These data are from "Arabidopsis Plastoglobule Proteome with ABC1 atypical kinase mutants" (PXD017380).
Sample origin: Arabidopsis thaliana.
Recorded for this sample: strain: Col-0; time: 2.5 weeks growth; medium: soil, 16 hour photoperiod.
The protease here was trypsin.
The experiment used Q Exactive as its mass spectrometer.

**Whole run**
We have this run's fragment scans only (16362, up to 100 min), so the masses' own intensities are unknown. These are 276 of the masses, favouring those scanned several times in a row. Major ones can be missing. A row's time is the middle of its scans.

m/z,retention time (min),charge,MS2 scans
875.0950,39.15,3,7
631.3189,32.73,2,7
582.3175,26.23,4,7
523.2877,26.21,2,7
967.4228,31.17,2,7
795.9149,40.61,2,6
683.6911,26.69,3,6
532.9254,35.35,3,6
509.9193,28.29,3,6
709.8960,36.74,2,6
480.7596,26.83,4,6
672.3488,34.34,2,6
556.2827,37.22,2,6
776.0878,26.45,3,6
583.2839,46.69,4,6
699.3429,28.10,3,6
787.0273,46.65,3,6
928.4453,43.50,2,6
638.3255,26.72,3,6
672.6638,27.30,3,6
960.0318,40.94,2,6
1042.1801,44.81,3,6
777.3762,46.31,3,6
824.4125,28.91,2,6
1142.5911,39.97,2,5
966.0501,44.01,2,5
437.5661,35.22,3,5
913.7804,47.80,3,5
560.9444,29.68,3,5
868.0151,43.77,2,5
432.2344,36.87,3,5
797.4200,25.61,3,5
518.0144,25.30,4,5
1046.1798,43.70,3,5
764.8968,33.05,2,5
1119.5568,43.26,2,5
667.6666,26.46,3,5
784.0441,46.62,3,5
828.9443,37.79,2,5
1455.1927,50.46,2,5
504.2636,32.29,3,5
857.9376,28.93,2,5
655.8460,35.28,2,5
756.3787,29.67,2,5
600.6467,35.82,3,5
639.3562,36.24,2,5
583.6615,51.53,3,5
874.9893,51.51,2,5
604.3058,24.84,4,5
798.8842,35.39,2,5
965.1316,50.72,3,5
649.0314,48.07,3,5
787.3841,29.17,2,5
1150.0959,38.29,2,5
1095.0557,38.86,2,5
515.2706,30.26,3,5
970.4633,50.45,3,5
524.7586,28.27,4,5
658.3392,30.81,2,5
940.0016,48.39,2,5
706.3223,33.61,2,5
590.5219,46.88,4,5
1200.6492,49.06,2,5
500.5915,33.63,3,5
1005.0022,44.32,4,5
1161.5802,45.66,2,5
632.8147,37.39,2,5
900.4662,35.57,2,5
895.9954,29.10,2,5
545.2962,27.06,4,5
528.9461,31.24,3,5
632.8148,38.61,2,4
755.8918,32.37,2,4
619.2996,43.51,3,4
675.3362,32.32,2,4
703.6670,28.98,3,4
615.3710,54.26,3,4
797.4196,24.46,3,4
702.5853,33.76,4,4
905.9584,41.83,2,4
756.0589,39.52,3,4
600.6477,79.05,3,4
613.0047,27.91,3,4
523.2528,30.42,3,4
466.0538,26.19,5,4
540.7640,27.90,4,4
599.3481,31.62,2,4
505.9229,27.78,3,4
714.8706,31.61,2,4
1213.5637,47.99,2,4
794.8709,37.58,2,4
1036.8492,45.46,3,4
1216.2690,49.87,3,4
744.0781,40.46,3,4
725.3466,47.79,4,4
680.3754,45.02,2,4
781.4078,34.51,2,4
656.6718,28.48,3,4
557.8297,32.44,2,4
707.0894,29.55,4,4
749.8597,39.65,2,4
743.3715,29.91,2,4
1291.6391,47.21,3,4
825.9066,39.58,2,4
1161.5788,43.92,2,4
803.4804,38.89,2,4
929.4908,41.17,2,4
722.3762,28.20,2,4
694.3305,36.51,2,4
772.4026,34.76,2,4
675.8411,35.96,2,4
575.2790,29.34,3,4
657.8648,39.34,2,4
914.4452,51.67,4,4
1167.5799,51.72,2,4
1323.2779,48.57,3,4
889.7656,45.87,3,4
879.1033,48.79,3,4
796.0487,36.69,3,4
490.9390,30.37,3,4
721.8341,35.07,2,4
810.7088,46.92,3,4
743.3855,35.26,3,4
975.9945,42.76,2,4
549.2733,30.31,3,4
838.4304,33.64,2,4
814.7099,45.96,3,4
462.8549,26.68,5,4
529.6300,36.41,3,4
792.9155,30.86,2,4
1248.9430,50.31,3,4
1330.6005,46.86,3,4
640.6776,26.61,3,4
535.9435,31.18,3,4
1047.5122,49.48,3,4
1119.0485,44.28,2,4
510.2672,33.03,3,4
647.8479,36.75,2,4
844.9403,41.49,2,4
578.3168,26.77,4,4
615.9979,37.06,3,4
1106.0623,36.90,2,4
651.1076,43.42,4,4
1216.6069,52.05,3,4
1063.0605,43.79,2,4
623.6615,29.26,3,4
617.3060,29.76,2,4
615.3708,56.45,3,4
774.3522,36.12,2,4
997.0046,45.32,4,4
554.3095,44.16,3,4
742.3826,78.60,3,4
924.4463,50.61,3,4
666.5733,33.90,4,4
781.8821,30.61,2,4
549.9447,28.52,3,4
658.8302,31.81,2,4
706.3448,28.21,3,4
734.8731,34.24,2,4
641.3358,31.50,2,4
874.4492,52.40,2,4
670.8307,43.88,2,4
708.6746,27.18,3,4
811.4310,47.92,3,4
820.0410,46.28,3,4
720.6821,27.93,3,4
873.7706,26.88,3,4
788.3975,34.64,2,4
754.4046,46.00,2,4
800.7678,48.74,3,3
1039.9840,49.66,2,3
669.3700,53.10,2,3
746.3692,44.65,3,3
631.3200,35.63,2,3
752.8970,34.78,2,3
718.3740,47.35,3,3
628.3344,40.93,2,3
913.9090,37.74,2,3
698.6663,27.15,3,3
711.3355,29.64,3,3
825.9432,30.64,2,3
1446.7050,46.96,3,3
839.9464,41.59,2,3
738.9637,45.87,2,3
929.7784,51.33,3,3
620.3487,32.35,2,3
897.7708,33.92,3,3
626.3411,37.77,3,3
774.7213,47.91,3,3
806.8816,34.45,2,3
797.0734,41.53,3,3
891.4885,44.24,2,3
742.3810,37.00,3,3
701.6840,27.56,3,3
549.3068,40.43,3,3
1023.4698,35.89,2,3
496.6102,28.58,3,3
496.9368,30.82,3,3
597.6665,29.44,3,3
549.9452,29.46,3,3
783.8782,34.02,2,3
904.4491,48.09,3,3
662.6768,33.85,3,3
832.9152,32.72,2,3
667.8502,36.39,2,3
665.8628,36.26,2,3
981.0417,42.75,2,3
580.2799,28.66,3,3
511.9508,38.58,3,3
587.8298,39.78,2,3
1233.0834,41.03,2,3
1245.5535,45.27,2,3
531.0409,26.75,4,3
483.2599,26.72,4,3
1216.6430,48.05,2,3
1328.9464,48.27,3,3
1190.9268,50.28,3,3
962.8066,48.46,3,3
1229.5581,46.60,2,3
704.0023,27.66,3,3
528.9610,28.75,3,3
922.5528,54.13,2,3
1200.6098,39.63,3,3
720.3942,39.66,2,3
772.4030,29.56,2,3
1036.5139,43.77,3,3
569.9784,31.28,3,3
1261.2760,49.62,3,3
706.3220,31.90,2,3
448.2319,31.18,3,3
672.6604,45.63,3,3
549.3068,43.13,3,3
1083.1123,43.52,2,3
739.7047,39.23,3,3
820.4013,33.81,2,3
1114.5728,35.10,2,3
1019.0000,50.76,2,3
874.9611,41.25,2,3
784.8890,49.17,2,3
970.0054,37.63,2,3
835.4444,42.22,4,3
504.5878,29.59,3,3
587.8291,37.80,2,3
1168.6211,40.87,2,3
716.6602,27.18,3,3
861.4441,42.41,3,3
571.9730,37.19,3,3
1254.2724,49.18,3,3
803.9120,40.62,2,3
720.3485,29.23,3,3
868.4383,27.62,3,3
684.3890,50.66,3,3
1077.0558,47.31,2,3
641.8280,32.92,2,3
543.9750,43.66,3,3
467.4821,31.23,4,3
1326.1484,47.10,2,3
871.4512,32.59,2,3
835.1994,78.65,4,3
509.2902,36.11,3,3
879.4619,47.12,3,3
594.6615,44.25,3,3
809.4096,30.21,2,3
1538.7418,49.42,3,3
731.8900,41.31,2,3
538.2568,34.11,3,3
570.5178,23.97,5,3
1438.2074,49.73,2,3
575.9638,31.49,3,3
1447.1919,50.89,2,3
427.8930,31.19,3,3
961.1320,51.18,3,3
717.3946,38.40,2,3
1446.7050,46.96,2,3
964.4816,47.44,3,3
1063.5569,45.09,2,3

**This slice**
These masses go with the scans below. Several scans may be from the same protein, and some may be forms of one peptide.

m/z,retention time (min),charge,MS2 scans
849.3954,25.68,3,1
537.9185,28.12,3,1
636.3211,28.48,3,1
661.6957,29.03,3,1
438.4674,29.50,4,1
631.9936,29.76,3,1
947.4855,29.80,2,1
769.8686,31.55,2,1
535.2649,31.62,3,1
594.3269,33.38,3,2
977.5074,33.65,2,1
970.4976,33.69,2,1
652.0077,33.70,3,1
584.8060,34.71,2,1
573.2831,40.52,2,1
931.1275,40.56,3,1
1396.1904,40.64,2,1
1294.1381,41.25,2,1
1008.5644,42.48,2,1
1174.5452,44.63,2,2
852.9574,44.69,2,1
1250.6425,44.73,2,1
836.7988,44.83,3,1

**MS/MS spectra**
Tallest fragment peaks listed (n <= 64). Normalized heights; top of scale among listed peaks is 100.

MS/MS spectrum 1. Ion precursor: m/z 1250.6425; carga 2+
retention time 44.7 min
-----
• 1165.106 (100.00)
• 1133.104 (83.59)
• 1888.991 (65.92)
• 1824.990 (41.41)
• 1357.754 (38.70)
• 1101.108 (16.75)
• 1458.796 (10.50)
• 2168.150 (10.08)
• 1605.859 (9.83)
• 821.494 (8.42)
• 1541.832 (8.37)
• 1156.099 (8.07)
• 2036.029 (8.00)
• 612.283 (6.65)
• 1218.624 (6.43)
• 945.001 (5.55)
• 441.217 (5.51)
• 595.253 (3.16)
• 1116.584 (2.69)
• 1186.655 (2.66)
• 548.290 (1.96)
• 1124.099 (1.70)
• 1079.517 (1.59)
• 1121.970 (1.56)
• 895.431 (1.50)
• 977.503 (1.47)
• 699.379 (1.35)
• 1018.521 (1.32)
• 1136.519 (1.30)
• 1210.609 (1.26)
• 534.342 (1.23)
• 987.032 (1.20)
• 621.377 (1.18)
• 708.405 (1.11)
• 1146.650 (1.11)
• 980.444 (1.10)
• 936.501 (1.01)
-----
Match: GNPPVM[+15.9949]PSVM[+15.9949]TPGGPLDLSSVLFR 0.99
Source protein: ATP-dependent Clp protease proteolytic subunit 6, chloroplastic (CLPP6, Q9SAA2)
Peak labels: 1165.106 y22(2+), 1133.104 y22-64(2+), 1888.991 y18, 1824.990 y18-64, 1357.754 y13, 1458.796 y14, 2168.150 y21-64, 1605.859 y15, 821.494 y7, 1541.832 y15-64, 1156.099 y22-18(2+), 2036.029 y19, 612.283 b6, 945.001 y18(2+), 441.217 int(PPVM[+15.9949]), 595.253 b6-17, 1116.584 y21(2+), 1186.655 y11-17, 1079.517 b11-64, 895.431 b9, 1018.521 y19(2+), 534.342 y4, 621.377 y5, 708.405 y6, 1146.650 y10

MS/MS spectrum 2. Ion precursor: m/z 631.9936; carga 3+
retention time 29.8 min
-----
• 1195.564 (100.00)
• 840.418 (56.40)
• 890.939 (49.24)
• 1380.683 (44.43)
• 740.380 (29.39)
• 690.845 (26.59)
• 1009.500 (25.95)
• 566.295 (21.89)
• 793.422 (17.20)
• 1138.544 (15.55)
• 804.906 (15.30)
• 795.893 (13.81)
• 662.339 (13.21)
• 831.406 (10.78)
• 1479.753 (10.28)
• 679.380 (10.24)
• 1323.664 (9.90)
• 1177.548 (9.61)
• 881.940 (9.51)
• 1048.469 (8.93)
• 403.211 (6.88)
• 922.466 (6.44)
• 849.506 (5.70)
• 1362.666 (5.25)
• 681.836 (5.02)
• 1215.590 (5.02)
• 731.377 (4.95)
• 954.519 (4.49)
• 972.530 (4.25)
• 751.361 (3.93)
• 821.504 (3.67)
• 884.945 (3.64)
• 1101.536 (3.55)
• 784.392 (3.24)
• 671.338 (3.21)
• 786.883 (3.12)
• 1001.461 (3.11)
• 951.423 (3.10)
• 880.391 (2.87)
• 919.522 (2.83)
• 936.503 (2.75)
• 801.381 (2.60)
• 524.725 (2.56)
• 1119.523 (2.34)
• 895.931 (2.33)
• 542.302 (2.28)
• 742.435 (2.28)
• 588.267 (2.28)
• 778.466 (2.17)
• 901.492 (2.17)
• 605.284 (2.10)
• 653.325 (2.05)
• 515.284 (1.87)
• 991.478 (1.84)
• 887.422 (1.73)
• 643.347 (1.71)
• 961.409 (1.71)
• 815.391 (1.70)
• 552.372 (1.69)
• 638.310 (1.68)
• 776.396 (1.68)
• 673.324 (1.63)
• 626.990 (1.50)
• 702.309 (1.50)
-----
Match: ITAEVGKGESENLYEVR 0.99
Source protein: APE1 (AXX17_At5g36010, A0A384KYJ2)
Peak labels: 1195.564 y10, 840.418 y15(2+), 890.939 y16(2+), 1380.683 y12, 740.380 y13(2+), 690.845 y12(2+), 1009.500 y8, 566.295 y4, 793.422 y6, 1138.544 y9, 804.906 y14(2+), 795.893 y14-18(2+), 662.339 y11(2+), 831.406 y15-18(2+), 1479.753 y13, 679.380 y5, 1323.664 y11, 1177.548 y10-18, 881.940 y16-18(2+), 922.466 y7, 1362.666 y12-18, 681.836 y12-18(2+), 1215.590 b12, 731.377 y13-18(2+), 653.325 y11-18(2+), 776.396 y6-17

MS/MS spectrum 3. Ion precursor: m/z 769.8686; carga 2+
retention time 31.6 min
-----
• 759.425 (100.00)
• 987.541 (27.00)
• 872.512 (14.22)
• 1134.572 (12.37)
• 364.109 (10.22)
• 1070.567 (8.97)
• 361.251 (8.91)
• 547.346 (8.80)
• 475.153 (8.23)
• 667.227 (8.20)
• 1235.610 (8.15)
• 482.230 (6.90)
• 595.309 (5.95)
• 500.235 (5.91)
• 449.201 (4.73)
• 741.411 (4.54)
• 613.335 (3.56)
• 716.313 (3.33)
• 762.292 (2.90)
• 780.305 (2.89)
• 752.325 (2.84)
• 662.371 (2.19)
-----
Match: SSETM[+15.9949]DIPDSVTIK 0.99
Source protein: Large ribosomal subunit protein uL6z/uL6y (RPL9B, P49209)
Peak labels: 759.425 y7, 987.541 y9, 872.512 y8, 1134.572 y10, 1070.567 y10-64, 361.251 y3, 547.346 y5, 667.227 b6, 1235.610 y11, 500.235 int(PDSVT), 741.411 y7-18, 716.313 b7-64, 762.292 b7-18, 780.305 b7, 662.371 y6

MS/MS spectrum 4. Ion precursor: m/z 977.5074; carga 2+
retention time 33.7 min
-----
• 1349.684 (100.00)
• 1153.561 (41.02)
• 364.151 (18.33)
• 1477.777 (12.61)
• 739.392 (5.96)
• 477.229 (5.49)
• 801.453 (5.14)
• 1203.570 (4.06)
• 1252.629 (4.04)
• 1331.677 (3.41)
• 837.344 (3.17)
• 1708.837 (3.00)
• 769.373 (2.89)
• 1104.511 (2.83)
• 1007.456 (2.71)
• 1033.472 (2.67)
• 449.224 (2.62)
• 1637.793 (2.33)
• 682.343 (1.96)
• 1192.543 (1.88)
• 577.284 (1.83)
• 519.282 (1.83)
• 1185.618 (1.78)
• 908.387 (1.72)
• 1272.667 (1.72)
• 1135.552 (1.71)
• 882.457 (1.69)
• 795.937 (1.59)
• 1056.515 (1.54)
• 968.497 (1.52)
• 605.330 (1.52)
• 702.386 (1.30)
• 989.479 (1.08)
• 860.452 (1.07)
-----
Match: YAELKPVPC[+71.0371]LSYSDAVK 0.90
Source protein: APE1 (AXX17_At5g36010, A0A384KYJ2)
Peak labels: 1349.684 y12, 1153.561 y10, 364.151 b3, 1477.777 y13, 739.392 y13(2+), 477.229 b4, 801.453 b7, 1252.629 y11, 1331.677 y12-18, 1708.837 b15, 769.373 y7, 1637.793 b14, 682.343 y6, 577.284 y10(2+), 519.282 y5, 1185.618 b10, 1272.667 b11, 1135.552 y10-18, 882.457 y8, 795.937 y14(2+), 1056.515 y9, 968.497 p-18(2+), 605.330 b5, 702.386 b6, 860.452 y15(2+)

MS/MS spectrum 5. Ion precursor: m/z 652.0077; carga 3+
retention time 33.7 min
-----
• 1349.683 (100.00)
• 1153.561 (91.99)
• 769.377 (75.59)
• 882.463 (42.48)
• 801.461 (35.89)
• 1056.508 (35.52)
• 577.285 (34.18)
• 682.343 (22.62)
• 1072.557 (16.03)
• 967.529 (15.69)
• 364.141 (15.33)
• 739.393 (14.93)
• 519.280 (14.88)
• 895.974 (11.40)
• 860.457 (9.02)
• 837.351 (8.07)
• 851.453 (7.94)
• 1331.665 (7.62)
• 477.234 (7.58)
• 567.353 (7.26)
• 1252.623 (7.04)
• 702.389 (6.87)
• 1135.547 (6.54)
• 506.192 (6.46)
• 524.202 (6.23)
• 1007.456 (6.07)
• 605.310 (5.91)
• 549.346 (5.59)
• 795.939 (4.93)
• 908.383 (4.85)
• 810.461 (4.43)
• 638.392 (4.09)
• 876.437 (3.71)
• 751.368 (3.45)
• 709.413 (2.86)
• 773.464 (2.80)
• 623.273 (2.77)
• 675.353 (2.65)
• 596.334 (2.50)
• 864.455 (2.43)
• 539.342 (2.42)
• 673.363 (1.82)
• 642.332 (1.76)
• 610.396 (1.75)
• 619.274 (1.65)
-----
The same neutral mass as scan 4, at another charge and at about the same time. The peaks in common include that scan's y9, y10, y10(2+), y11, y12, y13(2+), y14(2+) and y15(2+).
Match: YAELKPVPC[+71.0371]LSYSDAVK 0.90
Source protein: APE1 (AXX17_At5g36010, A0A384KYJ2)
Peak labels: 1349.683 y12, 1153.561 y10, 769.377 y7, 882.463 y8, 801.461 b7, 1056.508 y9, 577.285 y10(2+), 682.343 y6, 1072.557 b9, 739.393 y13(2+), 519.280 y5, 895.974 y16(2+), 860.457 y15(2+), 851.453 y15-18(2+), 1331.665 y12-18, 477.234 b4, 1252.623 y11, 702.389 b6, 1135.547 y10-18, 795.939 y14(2+), 751.368 y7-18, 773.464 a7, 864.455 y8-18

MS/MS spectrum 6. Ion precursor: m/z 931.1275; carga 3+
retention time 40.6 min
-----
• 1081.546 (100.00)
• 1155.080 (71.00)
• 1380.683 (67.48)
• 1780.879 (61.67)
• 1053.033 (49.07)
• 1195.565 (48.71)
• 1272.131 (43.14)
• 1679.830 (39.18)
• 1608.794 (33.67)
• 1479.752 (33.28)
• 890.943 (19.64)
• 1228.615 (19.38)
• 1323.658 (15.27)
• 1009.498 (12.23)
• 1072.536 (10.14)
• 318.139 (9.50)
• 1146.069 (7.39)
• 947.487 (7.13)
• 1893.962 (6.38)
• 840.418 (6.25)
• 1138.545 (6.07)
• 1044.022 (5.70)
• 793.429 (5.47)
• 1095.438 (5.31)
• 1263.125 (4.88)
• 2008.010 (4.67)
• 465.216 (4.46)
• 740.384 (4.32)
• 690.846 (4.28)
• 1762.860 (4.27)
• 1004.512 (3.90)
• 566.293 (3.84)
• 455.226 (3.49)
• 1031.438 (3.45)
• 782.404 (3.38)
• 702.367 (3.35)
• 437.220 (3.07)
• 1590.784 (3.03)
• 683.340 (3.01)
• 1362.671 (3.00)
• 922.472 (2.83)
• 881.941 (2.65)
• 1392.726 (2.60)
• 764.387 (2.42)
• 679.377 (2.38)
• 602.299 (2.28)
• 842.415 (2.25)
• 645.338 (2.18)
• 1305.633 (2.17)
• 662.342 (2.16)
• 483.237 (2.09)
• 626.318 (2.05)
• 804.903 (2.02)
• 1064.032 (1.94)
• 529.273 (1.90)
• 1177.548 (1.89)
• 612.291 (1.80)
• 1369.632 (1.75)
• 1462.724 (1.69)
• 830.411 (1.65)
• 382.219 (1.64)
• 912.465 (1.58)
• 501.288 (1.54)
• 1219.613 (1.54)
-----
Compared with scan 2, this peptide measures about 897.40 Da heavier. The peaks in common include scan 2's y11, y12, y12(2+), y13, y13(2+), y14(2+), y15(2+) and y16(2+).
Match: FTSFFGPNITAEVGKGESENLYEVR 0.99
Source protein: APE1 (AXX17_At5g36010, A0A384KYJ2)
Peak labels: 1081.546 y20(2+), 1155.080 y21(2+), 1380.683 y12, 1780.879 y16, 1053.033 y19(2+), 1195.565 y10, 1272.131 y23(2+), 1679.830 y15, 1608.794 y14, 1479.752 y13, 890.943 y16(2+), 1228.615 y22(2+), 1323.658 y11, 1009.498 y8, 1072.536 y20-18(2+), 1146.069 y21-18(2+), 947.487 y17(2+), 1893.962 y17, 840.418 y15(2+), 1138.545 y9, 1044.022 y19-18(2+), 793.429 y6, 1263.125 y23-18(2+), 2008.010 y18, 465.216 b4-18, 740.384 y13(2+), 690.846 y12(2+), 1762.860 y16-18, 1004.512 y18(2+), 566.293 y4, 1590.784 y14-18, 1362.671 y12-18, 922.472 y7, 881.941 y16-18(2+), 679.377 y5, 626.318 int(PNITAE), 804.903 y14(2+), 1177.548 y10-18, 612.291 b5-18, 1462.724 y13-17, 1219.613 y22-18(2+)

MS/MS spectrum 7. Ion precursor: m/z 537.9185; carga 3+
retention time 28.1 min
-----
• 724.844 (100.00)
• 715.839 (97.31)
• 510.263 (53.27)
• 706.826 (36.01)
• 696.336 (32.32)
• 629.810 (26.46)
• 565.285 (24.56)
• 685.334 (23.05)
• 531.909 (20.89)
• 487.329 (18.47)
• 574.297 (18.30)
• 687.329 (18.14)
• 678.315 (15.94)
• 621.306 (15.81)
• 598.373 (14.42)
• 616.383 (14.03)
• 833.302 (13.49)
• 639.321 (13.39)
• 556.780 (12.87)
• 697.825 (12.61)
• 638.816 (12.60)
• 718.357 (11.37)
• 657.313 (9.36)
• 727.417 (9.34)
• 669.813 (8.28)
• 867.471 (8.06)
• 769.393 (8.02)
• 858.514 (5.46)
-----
Match: YGDEQHLEEALKR, carrying an aluminium ion in place of three protons (+23.958 Da) at an undetermined site 0.90
Source protein: APE1 (AXX17_At5g36010, A0A384KYJ2)
Peak labels: 724.844 y12(2+), 715.839 y12-18(2+), 510.263 y8(2+), 696.336 y11(2+), 629.810 y10-18(2+), 565.285 y9-18(2+), 531.909 p-18(3+), 487.329 y4, 574.297 y9(2+), 687.329 y11-18(2+), 598.373 y5-18, 616.383 y5, 639.321 y10(2+)+i, 638.816 y10(2+), 769.393 y6

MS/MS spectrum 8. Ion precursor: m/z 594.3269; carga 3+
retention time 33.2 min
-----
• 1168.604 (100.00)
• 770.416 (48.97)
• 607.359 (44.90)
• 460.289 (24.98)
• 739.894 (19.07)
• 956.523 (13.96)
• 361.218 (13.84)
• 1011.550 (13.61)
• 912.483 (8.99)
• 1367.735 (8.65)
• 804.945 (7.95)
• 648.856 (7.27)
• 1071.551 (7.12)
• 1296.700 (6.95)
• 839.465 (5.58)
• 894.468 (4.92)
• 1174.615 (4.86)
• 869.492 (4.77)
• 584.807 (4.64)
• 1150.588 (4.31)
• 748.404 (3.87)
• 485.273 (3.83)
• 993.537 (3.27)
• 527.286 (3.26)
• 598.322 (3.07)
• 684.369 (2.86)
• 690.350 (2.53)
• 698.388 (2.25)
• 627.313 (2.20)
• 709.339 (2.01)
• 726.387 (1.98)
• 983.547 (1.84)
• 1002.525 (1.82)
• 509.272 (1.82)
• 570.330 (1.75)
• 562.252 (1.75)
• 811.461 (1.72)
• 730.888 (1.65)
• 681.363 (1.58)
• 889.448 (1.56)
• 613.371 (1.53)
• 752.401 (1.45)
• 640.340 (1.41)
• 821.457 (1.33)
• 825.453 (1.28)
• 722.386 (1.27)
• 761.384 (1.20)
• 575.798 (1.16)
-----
Match: TAIQAKPDSVYFVVSR 0.99
Source protein: Rubredoxin family protein (AN1_LOCUS22495, A0A5S9Y595)
Peak labels: 1168.604 y10, 770.416 y6, 607.359 y5, 460.289 y4, 739.894 y13-17(2+), 956.523 y8, 361.218 y3, 1011.550 b10, 912.483 b9, 1367.735 y12, 804.945 y14(2+), 648.856 y11(2+), 1071.551 y9, 1296.700 y11, 894.468 b9-18, 1174.615 b11, 869.492 y7, 584.807 y10(2+), 1150.588 y10-18, 748.404 y13(2+), 485.273 b5, 993.537 b10-18, 684.369 y12(2+), 562.252 int(PDSVY), 613.371 b6, 640.340 y11-17(2+), 825.453 b8, 575.798 y10-18(2+)

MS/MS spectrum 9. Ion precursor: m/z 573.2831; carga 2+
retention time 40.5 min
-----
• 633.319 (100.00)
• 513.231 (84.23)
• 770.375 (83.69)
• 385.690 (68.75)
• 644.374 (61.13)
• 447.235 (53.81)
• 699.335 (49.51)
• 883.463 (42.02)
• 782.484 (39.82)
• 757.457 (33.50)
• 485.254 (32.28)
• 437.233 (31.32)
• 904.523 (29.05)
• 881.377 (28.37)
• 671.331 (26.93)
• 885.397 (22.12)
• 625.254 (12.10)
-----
Match: DFLHWWNK 0.99
Source protein: NADH dehydrogenase [ubiquinone] iron-sulfur protein 7, mitochondrial (At5g11770, Q42577)
Peak labels: 633.319 y4, 770.375 y5, 385.690 y5(2+), 447.235 y3, 699.335 b5, 883.463 y6, 437.233 int(LHW), 671.331 a5, 885.397 b6

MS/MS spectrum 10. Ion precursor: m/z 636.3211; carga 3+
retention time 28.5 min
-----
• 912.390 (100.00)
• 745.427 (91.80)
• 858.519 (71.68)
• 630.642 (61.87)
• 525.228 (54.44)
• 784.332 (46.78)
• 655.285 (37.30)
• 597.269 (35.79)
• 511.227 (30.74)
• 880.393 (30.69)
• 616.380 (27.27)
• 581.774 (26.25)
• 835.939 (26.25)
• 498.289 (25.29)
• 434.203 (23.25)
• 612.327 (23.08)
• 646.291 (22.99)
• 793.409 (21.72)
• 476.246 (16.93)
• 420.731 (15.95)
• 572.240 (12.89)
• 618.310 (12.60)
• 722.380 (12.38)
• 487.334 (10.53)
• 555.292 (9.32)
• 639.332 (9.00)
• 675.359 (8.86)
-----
Match: YRYGDEQHLEEALKR 0.99
Source protein: APE1 (AXX17_At5g36010, A0A384KYJ2)
Peak labels: 912.390 b7, 745.427 y6, 858.519 y7, 630.642 p-17(3+), 525.228 b8(2+), 784.332 b6, 655.285 b5, 616.380 y5, 581.774 b9(2+), 498.289 y8(2+), 646.291 b10(2+), 487.334 y4, 675.359 y11-18(2+)

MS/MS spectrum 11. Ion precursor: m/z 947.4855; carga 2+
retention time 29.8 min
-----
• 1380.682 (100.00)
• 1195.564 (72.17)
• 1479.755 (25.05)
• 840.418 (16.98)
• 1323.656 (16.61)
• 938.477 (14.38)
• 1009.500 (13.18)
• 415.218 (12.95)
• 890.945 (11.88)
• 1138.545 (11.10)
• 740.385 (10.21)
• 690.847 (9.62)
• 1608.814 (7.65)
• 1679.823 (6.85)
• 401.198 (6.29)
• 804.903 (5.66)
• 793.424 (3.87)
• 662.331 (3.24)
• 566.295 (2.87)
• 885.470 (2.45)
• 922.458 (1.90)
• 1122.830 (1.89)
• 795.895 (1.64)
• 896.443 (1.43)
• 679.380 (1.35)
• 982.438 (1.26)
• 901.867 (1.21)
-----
The same neutral mass as scan 2, in a different charge state and at about the same time. Shared peaks include scan 2's y11(2+), y12, y12(2+), y13, y13(2+), y14(2+), y15(2+) and y16(2+).
Match: ITAEVGKGESENLYEVR 0.99
Source protein: APE1 (AXX17_At5g36010, A0A384KYJ2)
Peak labels: 1380.682 y12, 1195.564 y10, 1479.755 y13, 840.418 y15(2+), 1323.656 y11, 938.477 p-18(2+), 1009.500 y8, 415.218 b4, 890.945 y16(2+), 1138.545 y9, 740.385 y13(2+), 690.847 y12(2+), 1608.814 y14, 1679.823 y15, 804.903 y14(2+), 793.424 y6, 662.331 y11(2+), 566.295 y4, 885.470 b9, 922.458 y7, 795.895 y14-18(2+), 679.380 y5

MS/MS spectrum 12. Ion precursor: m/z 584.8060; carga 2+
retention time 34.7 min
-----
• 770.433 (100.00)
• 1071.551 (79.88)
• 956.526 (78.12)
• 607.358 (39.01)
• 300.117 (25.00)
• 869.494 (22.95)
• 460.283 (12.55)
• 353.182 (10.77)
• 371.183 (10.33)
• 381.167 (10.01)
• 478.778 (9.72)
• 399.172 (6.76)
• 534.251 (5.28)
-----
Compared with scan 8, the neutral mass is about 612.36 Da lighter. Recurring here: scan 8's y4, y5, y6, y7, y8 and y9. Shifted by that mass: that scan's b9 to 300.117 (b3 here).
Match: PDSVYFVVSR 0.99
Source protein: Rubredoxin family protein (AN1_LOCUS22495, A0A5S9Y595)
Peak labels: 770.433 y6, 1071.551 y9, 956.526 y8, 607.358 y5, 300.117 b3, 869.494 y7, 460.283 y4

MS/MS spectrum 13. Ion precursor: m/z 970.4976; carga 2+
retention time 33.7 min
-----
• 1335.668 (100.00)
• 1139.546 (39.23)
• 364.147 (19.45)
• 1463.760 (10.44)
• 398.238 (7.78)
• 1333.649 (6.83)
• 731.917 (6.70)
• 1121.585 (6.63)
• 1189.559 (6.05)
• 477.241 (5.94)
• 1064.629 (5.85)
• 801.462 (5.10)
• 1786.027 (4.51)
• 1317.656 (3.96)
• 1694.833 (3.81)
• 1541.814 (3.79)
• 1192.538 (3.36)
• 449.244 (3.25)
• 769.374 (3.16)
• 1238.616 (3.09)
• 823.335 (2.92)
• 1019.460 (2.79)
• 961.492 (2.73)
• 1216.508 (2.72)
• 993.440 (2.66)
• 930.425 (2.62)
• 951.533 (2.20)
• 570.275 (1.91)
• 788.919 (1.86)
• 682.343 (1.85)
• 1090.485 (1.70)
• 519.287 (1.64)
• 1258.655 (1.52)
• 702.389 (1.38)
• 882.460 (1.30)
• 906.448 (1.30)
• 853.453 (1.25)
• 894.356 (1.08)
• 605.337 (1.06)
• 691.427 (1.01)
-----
Against scan 4, this peptide measures about 14.02 Da lighter. The peaks in common include scan 4's b4, b5, b6, b7, y5, y6, y7 and y8. Moved by the same mass, divided by the ion's charge: that scan's b11 to 1258.655, b15 to 1694.833, y10 to 1139.546, y10(2+) to 570.275, y11 to 1238.616.
Match: YAELKPVPC[+57.0215]LSYSDAVK 0.99
Source protein: APE1 (AXX17_At5g36010, A0A384KYJ2)
Peak labels: 1335.668 y12, 1139.546 y10, 364.147 b3, 1463.760 y13, 477.241 b4, 801.462 b7, 1317.656 y12-18, 1694.833 b15, 449.244 a4, 769.374 y7, 1238.616 y11, 961.492 p-18(2+), 570.275 y10(2+), 788.919 y14(2+), 682.343 y6, 519.287 y5, 1258.655 b11, 702.389 b6, 882.460 y8, 853.453 y15(2+), 605.337 b5

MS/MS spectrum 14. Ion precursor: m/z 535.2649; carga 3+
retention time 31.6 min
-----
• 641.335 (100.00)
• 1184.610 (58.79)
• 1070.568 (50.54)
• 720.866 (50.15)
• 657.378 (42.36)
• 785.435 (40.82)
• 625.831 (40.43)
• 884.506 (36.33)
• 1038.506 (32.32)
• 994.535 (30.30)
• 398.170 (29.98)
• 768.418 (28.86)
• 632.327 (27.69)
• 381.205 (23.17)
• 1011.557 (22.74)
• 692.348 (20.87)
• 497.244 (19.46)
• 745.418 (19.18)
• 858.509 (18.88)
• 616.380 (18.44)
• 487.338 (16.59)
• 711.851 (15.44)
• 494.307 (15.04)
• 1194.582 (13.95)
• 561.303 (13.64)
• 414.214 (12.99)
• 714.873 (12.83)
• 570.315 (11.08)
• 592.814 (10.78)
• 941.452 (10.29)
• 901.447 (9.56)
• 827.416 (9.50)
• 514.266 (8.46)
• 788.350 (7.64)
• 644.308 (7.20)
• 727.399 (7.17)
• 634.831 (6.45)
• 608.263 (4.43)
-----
Relative to scan 7, the neutral mass is about 7.96 Da lighter. The peaks in common include that scan's y4 and y5. Moved by the same mass, divided by the ion's charge: that scan's y9(2+) to 570.315, y10(2+) to 634.831, y11(2+) to 692.348, y12(2+) to 720.866.
Match: YGDEQH[+15.9949]LEEALKR 0.90
Source protein: APE1 (AXX17_At5g36010, A0A384KYJ2)
Peak labels: 720.866 y12(2+), 625.831 y10-18(2+), 994.535 y8-17, 1011.557 y8, 692.348 y11(2+), 745.418 y6, 858.509 y7, 616.380 y5, 487.338 y4, 711.851 y12-18(2+), 561.303 y9-18(2+), 570.315 y9(2+), 727.399 y6-18, 634.831 y10(2+)

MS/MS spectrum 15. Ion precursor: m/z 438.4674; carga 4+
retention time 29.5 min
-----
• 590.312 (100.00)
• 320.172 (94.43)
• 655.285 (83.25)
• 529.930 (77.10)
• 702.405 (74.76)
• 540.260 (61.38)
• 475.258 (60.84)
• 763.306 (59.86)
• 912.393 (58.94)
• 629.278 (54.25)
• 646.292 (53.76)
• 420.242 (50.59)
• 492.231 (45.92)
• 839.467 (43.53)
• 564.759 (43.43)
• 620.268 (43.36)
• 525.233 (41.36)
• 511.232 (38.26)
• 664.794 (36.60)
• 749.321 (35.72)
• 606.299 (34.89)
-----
Relative to scan 10, this peptide measures about 156.10 Da lighter. Shared peaks include that scan's b5, b7, b8(2+) and b10(2+). Moved by the same mass, divided by the ion's charge: that scan's y7 to 702.405 (y6 here), y8(2+) to 420.242 (y7(2+) here).
Match: YRYGDEQHLEEALK 0.99
Source protein: APE1 (AXX17_At5g36010, A0A384KYJ2)
Peak labels: 320.172 b2, 655.285 b5, 529.930 y13(3+), 702.405 y6, 540.260 b4, 475.258 y8-18(2+), 912.393 b7, 646.292 b10(2+), 420.242 y7(2+), 839.467 y7, 525.233 b8(2+), 606.299 y10(2+)

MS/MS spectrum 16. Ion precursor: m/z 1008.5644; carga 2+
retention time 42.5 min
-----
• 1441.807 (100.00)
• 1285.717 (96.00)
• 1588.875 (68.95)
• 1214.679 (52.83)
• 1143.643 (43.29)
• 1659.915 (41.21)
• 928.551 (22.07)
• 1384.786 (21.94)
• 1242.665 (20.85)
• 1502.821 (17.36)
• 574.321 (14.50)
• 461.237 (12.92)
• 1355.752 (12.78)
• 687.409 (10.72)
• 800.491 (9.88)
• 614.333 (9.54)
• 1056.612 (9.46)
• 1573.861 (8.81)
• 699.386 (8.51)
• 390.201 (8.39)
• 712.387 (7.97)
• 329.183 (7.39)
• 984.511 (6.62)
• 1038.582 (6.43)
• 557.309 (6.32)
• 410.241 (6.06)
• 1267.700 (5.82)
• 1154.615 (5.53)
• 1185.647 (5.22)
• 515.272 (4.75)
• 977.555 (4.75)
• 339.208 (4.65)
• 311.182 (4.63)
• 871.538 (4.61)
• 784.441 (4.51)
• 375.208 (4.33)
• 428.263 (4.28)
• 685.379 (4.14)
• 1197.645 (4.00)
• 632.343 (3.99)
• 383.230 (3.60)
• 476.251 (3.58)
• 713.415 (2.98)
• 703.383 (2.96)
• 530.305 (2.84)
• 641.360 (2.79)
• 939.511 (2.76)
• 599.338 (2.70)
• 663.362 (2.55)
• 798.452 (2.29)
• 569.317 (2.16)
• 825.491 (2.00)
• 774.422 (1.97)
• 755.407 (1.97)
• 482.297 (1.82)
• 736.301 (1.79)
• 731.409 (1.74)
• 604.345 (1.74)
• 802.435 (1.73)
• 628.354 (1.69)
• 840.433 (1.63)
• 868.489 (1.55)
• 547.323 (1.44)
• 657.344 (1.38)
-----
Match: VGTVAFGVAASQGALLLAGGEK 0.99
Source protein: ATP-dependent Clp protease proteolytic subunit 6, chloroplastic (CLPP6, Q9SAA2)
Peak labels: 1441.807 y16, 1285.717 y14, 1588.875 y17, 1214.679 y13, 1143.643 y12, 1659.915 y18, 928.551 y10, 1384.786 y15, 574.321 y6, 461.237 y5, 687.409 y7, 800.491 y8, 614.333 b7-18, 1056.612 y11, 390.201 y4, 329.183 int(GTVA), 557.309 b6-18, 410.241 b5-18, 1267.700 y14-18, 339.208 b4-18, 784.441 b9-18, 1197.645 y13-17, 632.343 b7, 731.409 b8, 604.345 a7

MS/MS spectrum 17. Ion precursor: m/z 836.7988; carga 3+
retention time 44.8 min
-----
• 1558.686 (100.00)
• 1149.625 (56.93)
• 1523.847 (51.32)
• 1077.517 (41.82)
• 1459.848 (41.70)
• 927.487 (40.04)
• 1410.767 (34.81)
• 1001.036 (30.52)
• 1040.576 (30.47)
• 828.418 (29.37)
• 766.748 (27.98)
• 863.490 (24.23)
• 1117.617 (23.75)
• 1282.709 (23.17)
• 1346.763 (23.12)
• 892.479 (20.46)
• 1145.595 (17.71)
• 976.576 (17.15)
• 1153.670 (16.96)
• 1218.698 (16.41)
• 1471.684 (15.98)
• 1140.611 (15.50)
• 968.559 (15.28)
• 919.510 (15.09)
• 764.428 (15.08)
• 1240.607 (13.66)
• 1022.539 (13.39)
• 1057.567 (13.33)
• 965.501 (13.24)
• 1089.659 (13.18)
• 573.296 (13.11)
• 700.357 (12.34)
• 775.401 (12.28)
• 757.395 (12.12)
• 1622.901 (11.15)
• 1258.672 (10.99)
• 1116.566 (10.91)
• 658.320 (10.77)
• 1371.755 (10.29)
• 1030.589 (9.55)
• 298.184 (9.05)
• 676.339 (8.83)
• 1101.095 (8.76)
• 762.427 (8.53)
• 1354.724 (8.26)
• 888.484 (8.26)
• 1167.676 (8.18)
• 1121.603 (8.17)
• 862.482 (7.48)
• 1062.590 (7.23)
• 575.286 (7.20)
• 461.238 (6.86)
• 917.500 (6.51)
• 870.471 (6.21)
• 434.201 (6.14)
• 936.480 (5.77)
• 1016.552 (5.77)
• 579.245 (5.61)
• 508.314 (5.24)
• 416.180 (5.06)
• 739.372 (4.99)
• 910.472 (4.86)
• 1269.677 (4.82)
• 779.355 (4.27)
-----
Match: PIPSIYNTVLQELIVQQHLM[+15.9949]R 0.85; else PIPSIYNTVLQELIVQQH[+15.9949]LMR 0.15
Same sequence; the site is what is uncertain.
Source protein: Protein THYLAKOID FORMATION 1, chloroplastic (THF1, Q9SKT0)
Peak labels under the best match: 1149.625 y19(2+), 1523.847 y12, 1459.848 y12-64, 927.487 y7, 1410.767 y11, 1001.036 y16(2+), 1040.576 y8, 828.418 y6, 766.748 y19(3+), 863.490 y7-64, 1117.617 y19-64(2+), 1282.709 y10, 1346.763 y11-64, 976.576 y8-64, 1153.670 y9, 1218.698 y10-64, 1140.611 y19-18(2+), 919.510 y15(2+), 1057.567 y17(2+), 1089.659 y9-64, 700.357 y5, 1622.901 y13, 1101.095 y18(2+), 762.427 y12(2+), 862.482 y14(2+), 575.286 int(PSIYN), 461.238 int(PSIY), 508.314 b5, 910.472 y7-17

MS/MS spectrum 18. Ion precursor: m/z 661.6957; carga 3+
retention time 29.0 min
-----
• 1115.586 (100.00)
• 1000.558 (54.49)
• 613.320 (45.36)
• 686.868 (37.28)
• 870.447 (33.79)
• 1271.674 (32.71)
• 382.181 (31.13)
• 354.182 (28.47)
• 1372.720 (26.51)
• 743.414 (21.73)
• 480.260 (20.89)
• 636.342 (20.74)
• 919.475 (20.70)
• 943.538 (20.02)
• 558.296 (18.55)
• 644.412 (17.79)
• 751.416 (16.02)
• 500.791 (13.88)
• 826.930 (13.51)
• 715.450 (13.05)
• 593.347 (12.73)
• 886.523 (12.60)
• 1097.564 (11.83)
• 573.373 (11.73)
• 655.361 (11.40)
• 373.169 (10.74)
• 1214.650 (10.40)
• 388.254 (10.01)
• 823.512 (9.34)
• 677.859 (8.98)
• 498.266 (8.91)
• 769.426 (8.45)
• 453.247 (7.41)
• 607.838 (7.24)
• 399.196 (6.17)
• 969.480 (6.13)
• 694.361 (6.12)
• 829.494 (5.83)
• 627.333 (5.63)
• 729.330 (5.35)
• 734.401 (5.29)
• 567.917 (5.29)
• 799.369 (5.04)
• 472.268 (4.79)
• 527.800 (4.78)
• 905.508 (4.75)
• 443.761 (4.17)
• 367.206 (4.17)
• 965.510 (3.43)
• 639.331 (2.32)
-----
Match: QGGGVVITGVDGGGNAAK[+57.0215]AGLK 0.85
Source protein: Rubredoxin family protein (AN1_LOCUS22495, A0A5S9Y595)
Peak labels: 1115.586 y12, 1000.558 y11, 686.868 y15(2+), 1271.674 y14, 1372.720 y15, 743.414 y16(2+), 480.260 b6-18, 636.342 y14(2+), 943.538 y10, 558.296 y12(2+), 644.412 y6, 751.416 b9-18, 500.791 y11(2+), 715.450 y7, 593.347 b7-18, 886.523 y9, 1097.564 b13, 573.373 y5, 1214.650 y13, 388.254 y4, 677.859 y15-18(2+), 498.266 b6, 769.426 b9, 607.838 y13(2+), 399.196 b5, 829.494 y8, 627.333 y14-18(2+), 734.401 y16-18(2+), 472.268 y10(2+), 443.761 y9(2+), 965.510 b11-18

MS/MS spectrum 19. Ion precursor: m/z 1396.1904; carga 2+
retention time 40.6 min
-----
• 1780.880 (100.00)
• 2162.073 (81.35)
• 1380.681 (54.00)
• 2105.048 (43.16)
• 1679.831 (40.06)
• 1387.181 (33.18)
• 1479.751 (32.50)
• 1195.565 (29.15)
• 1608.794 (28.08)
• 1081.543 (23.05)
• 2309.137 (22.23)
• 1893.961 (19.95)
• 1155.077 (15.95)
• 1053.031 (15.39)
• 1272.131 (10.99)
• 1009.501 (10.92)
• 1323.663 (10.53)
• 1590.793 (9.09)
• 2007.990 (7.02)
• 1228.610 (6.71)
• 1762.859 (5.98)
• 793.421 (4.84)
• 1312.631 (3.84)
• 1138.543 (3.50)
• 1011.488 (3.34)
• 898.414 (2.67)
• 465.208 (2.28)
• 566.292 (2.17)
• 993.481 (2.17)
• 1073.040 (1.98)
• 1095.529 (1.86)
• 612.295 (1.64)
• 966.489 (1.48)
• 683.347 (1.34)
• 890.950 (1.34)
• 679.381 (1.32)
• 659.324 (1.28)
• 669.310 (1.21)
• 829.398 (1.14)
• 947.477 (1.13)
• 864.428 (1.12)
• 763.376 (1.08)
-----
Same neutral mass as scan 6, in a different charge state and at about the same time. Recurring here: scan 6's y17, y17(2+), y18, y19(2+), y20(2+), y21(2+), y22(2+) and y23(2+).
Match: FTSFFGPNITAEVGKGESENLYEVR 0.99
Source protein: APE1 (AXX17_At5g36010, A0A384KYJ2)
Peak labels: 1780.880 y16, 2162.073 y20, 1380.681 y12, 2105.048 y19, 1679.831 y15, 1387.181 p-18(2+), 1479.751 y13, 1195.565 y10, 1608.794 y14, 1081.543 y20(2+), 2309.137 y21, 1893.961 y17, 1155.077 y21(2+), 1053.031 y19(2+), 1272.131 y23(2+), 1009.501 y8, 1323.663 y11, 1590.793 y14-18, 2007.990 y18, 1228.610 y22(2+), 1762.859 y16-18, 793.421 y6, 1312.631 b12, 1138.543 y9, 1011.488 b9, 898.414 b8, 566.292 y4, 993.481 b9-18, 1073.040 y20-17(2+), 1095.529 b10-17, 890.950 y16(2+), 679.381 y5, 669.310 b6-18, 947.477 y17(2+)

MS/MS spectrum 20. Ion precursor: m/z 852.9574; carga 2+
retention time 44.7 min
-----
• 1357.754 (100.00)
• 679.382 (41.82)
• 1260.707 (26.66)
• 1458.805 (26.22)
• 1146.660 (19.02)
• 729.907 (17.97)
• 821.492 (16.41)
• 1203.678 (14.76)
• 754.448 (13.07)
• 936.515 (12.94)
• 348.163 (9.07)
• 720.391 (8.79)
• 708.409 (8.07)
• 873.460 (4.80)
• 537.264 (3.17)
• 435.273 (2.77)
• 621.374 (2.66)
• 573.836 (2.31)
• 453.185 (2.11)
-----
Relative to scan 1, this peptide measures about 795.37 Da lighter. The peaks in common include scan 1's y5, y6, y7, y10, y13 and y14.
Match: VM[+15.9949]TPGGPLDLSSVLFR 0.99
Source protein: ATP-dependent Clp protease proteolytic subunit 6, chloroplastic (CLPP6, Q9SAA2)
Peak labels: 1357.754 y13, 679.382 y13(2+), 1260.707 y12, 1458.805 y14, 1146.660 y10, 729.907 y14(2+), 821.492 y7, 1203.678 y11, 936.515 y8, 348.163 b3, 708.409 y6, 435.273 y3, 621.374 y5, 573.836 y10(2+)

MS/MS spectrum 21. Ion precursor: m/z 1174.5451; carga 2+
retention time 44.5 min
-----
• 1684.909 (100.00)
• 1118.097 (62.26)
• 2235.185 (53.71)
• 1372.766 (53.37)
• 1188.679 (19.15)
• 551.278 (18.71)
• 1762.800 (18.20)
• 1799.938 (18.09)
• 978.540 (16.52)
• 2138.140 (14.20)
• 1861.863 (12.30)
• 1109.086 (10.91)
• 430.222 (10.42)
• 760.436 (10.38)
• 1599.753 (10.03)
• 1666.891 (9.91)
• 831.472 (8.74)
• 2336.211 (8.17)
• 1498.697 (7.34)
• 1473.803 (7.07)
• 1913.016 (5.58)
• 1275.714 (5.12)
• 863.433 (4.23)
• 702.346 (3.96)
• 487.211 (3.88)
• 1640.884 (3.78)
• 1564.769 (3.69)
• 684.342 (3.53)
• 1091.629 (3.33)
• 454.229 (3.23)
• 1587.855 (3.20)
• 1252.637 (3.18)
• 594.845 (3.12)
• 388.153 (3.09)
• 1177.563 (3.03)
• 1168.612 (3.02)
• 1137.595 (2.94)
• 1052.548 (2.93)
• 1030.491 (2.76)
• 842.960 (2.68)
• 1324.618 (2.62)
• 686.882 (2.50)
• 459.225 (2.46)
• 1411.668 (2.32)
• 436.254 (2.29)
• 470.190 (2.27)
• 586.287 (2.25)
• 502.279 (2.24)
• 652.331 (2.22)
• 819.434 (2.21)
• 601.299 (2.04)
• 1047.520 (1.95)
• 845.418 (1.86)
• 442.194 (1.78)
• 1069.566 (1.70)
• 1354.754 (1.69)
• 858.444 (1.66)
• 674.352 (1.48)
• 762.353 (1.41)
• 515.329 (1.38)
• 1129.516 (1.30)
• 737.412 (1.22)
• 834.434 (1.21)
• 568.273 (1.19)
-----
Match: SGDQVVYTSSFFGDELWPADK 0.90
Source protein: Rubredoxin family protein (AN1_LOCUS22495, A0A5S9Y595)
Peak labels: 1762.800 y15, 1861.863 y16, 430.222 y4, 1599.753 y14, 1498.697 y13, 487.211 b5, 388.153 b4, 1177.563 y10, 1030.491 y9, 1324.618 y11, 459.225 a5, 1411.668 y12, 470.190 b5-17, 586.287 b6, 858.444 y7, 568.273 b6-18

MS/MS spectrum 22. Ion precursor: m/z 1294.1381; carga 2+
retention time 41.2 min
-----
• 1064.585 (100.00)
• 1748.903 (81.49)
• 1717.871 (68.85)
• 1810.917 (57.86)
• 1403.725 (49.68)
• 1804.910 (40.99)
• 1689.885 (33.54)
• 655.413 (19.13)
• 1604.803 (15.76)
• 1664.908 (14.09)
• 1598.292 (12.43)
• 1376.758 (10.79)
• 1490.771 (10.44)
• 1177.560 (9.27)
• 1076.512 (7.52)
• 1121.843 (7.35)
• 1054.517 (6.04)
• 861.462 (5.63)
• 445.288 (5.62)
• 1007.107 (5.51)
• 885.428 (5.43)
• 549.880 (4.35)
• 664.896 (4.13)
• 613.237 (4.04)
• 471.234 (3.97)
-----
Match: GESENLYEVRLISNLSTNSVSSTS as its M+1 isotope 0.90
Source protein: APE1 (AXX17_At5g36010, A0A384KYJ2)
Peak labels: 1717.871 b15, 1403.725 b12, 1804.910 b16, 1689.885 a15, 1604.803 b14, 1664.908 y16, 1490.771 b13, 1177.560 b10, 613.237 b6-17

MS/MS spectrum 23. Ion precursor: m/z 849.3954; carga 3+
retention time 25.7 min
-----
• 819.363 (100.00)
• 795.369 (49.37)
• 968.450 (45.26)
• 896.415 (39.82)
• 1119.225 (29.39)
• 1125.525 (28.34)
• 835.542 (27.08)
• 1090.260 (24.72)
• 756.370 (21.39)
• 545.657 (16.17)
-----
Match: M[+15.9949]KEDDALPTTTTTGTATGTAM[+15.9949]ANSK 0.60
Source protein: hypothetical protein (AT9943_LOCUS17691, A0A7G2FAG3), if the peptide is right
Peak labels: 819.363 b7, 795.369 y8, 896.415 y9, 1125.525 y12

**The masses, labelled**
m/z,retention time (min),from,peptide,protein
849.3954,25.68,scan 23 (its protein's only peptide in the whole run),M[+15.9949]KEDDALPTTTTTGTATGTAM[+15.9949]ANSK (uncertain),"hypothetical protein (A0A7G2FAG3), if the peptide is right (rests on one peptide)"
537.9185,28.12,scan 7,YGDEQHLEEALKR with an aluminium ion in place of three protons (+23.958 Da) (unlocalised),APE1 (A0A384KYJ2)
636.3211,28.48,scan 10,YRYGDEQHLEEALKR,APE1 (A0A384KYJ2)
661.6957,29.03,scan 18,QGGGVVITGVDGGGNAAK[+57.0215]AGLK,Rubredoxin family protein (A0A5S9Y595)
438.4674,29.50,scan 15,YRYGDEQHLEEALK,APE1 (A0A384KYJ2)
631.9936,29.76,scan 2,ITAEVGKGESENLYEVR,APE1 (A0A384KYJ2)
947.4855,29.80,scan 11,ITAEVGKGESENLYEVR,APE1 (A0A384KYJ2)
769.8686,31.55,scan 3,SSETM[+15.9949]DIPDSVTIK,RPL9B
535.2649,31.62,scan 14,YGDEQH[+15.9949]LEEALKR,APE1 (A0A384KYJ2)
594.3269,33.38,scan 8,TAIQAKPDSVYFVVSR,Rubredoxin family protein (A0A5S9Y595)
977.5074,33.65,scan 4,YAELKPVPC[+71.0371]LSYSDAVK,APE1 (A0A384KYJ2)
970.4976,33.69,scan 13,YAELKPVPC[+57.0215]LSYSDAVK,APE1 (A0A384KYJ2)
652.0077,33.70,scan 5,YAELKPVPC[+71.0371]LSYSDAVK,APE1 (A0A384KYJ2)
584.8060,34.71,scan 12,PDSVYFVVSR,Rubredoxin family protein (A0A5S9Y595)
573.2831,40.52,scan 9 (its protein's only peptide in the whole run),DFLHWWNK,At5g11770 (rests on one peptide)
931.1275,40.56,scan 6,FTSFFGPNITAEVGKGESENLYEVR,APE1 (A0A384KYJ2)
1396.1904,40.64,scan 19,FTSFFGPNITAEVGKGESENLYEVR,APE1 (A0A384KYJ2)
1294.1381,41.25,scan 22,GESENLYEVRLISNLSTNSVSSTS as its M+1 isotope,APE1 (A0A384KYJ2)
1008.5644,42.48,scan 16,VGTVAFGVAASQGALLLAGGEK,CLPP6
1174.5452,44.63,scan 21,SGDQVVYTSSFFGDELWPADK,Rubredoxin family protein (A0A5S9Y595)
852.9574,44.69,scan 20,VM[+15.9949]TPGGPLDLSSVLFR,CLPP6
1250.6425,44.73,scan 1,GNPPVM[+15.9949]PSVM[+15.9949]TPGGPLDLSSVLFR,CLPP6
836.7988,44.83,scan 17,PIPSIYNTVLQELIVQQHLM[+15.9949]R (site uncertain),THF1

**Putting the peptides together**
- Scans 1, 16 and 20: 3 peptides of ATP-dependent Clp protease proteolytic subunit 6, chloroplastic (CLPP6, Q9SAA2). These scans cover residues 80-103 and 165-186 of its 271 residues.
- Scans 2, 4, 5, 6, 7, 10, 11, 13, 14, 15, 19 and 22: 7 peptides of APE1 (AXX17_At5g36010, A0A384KYJ2). These scans cover residues 144-160, 180-194 and 248-286 of its 286 residues.
- Scans 8, 12, 18 and 21: 4 peptides of Rubredoxin family protein (AN1_LOCUS22495, A0A5S9Y595). These scans cover residues 102-144 and 150-165 of its 271 residues.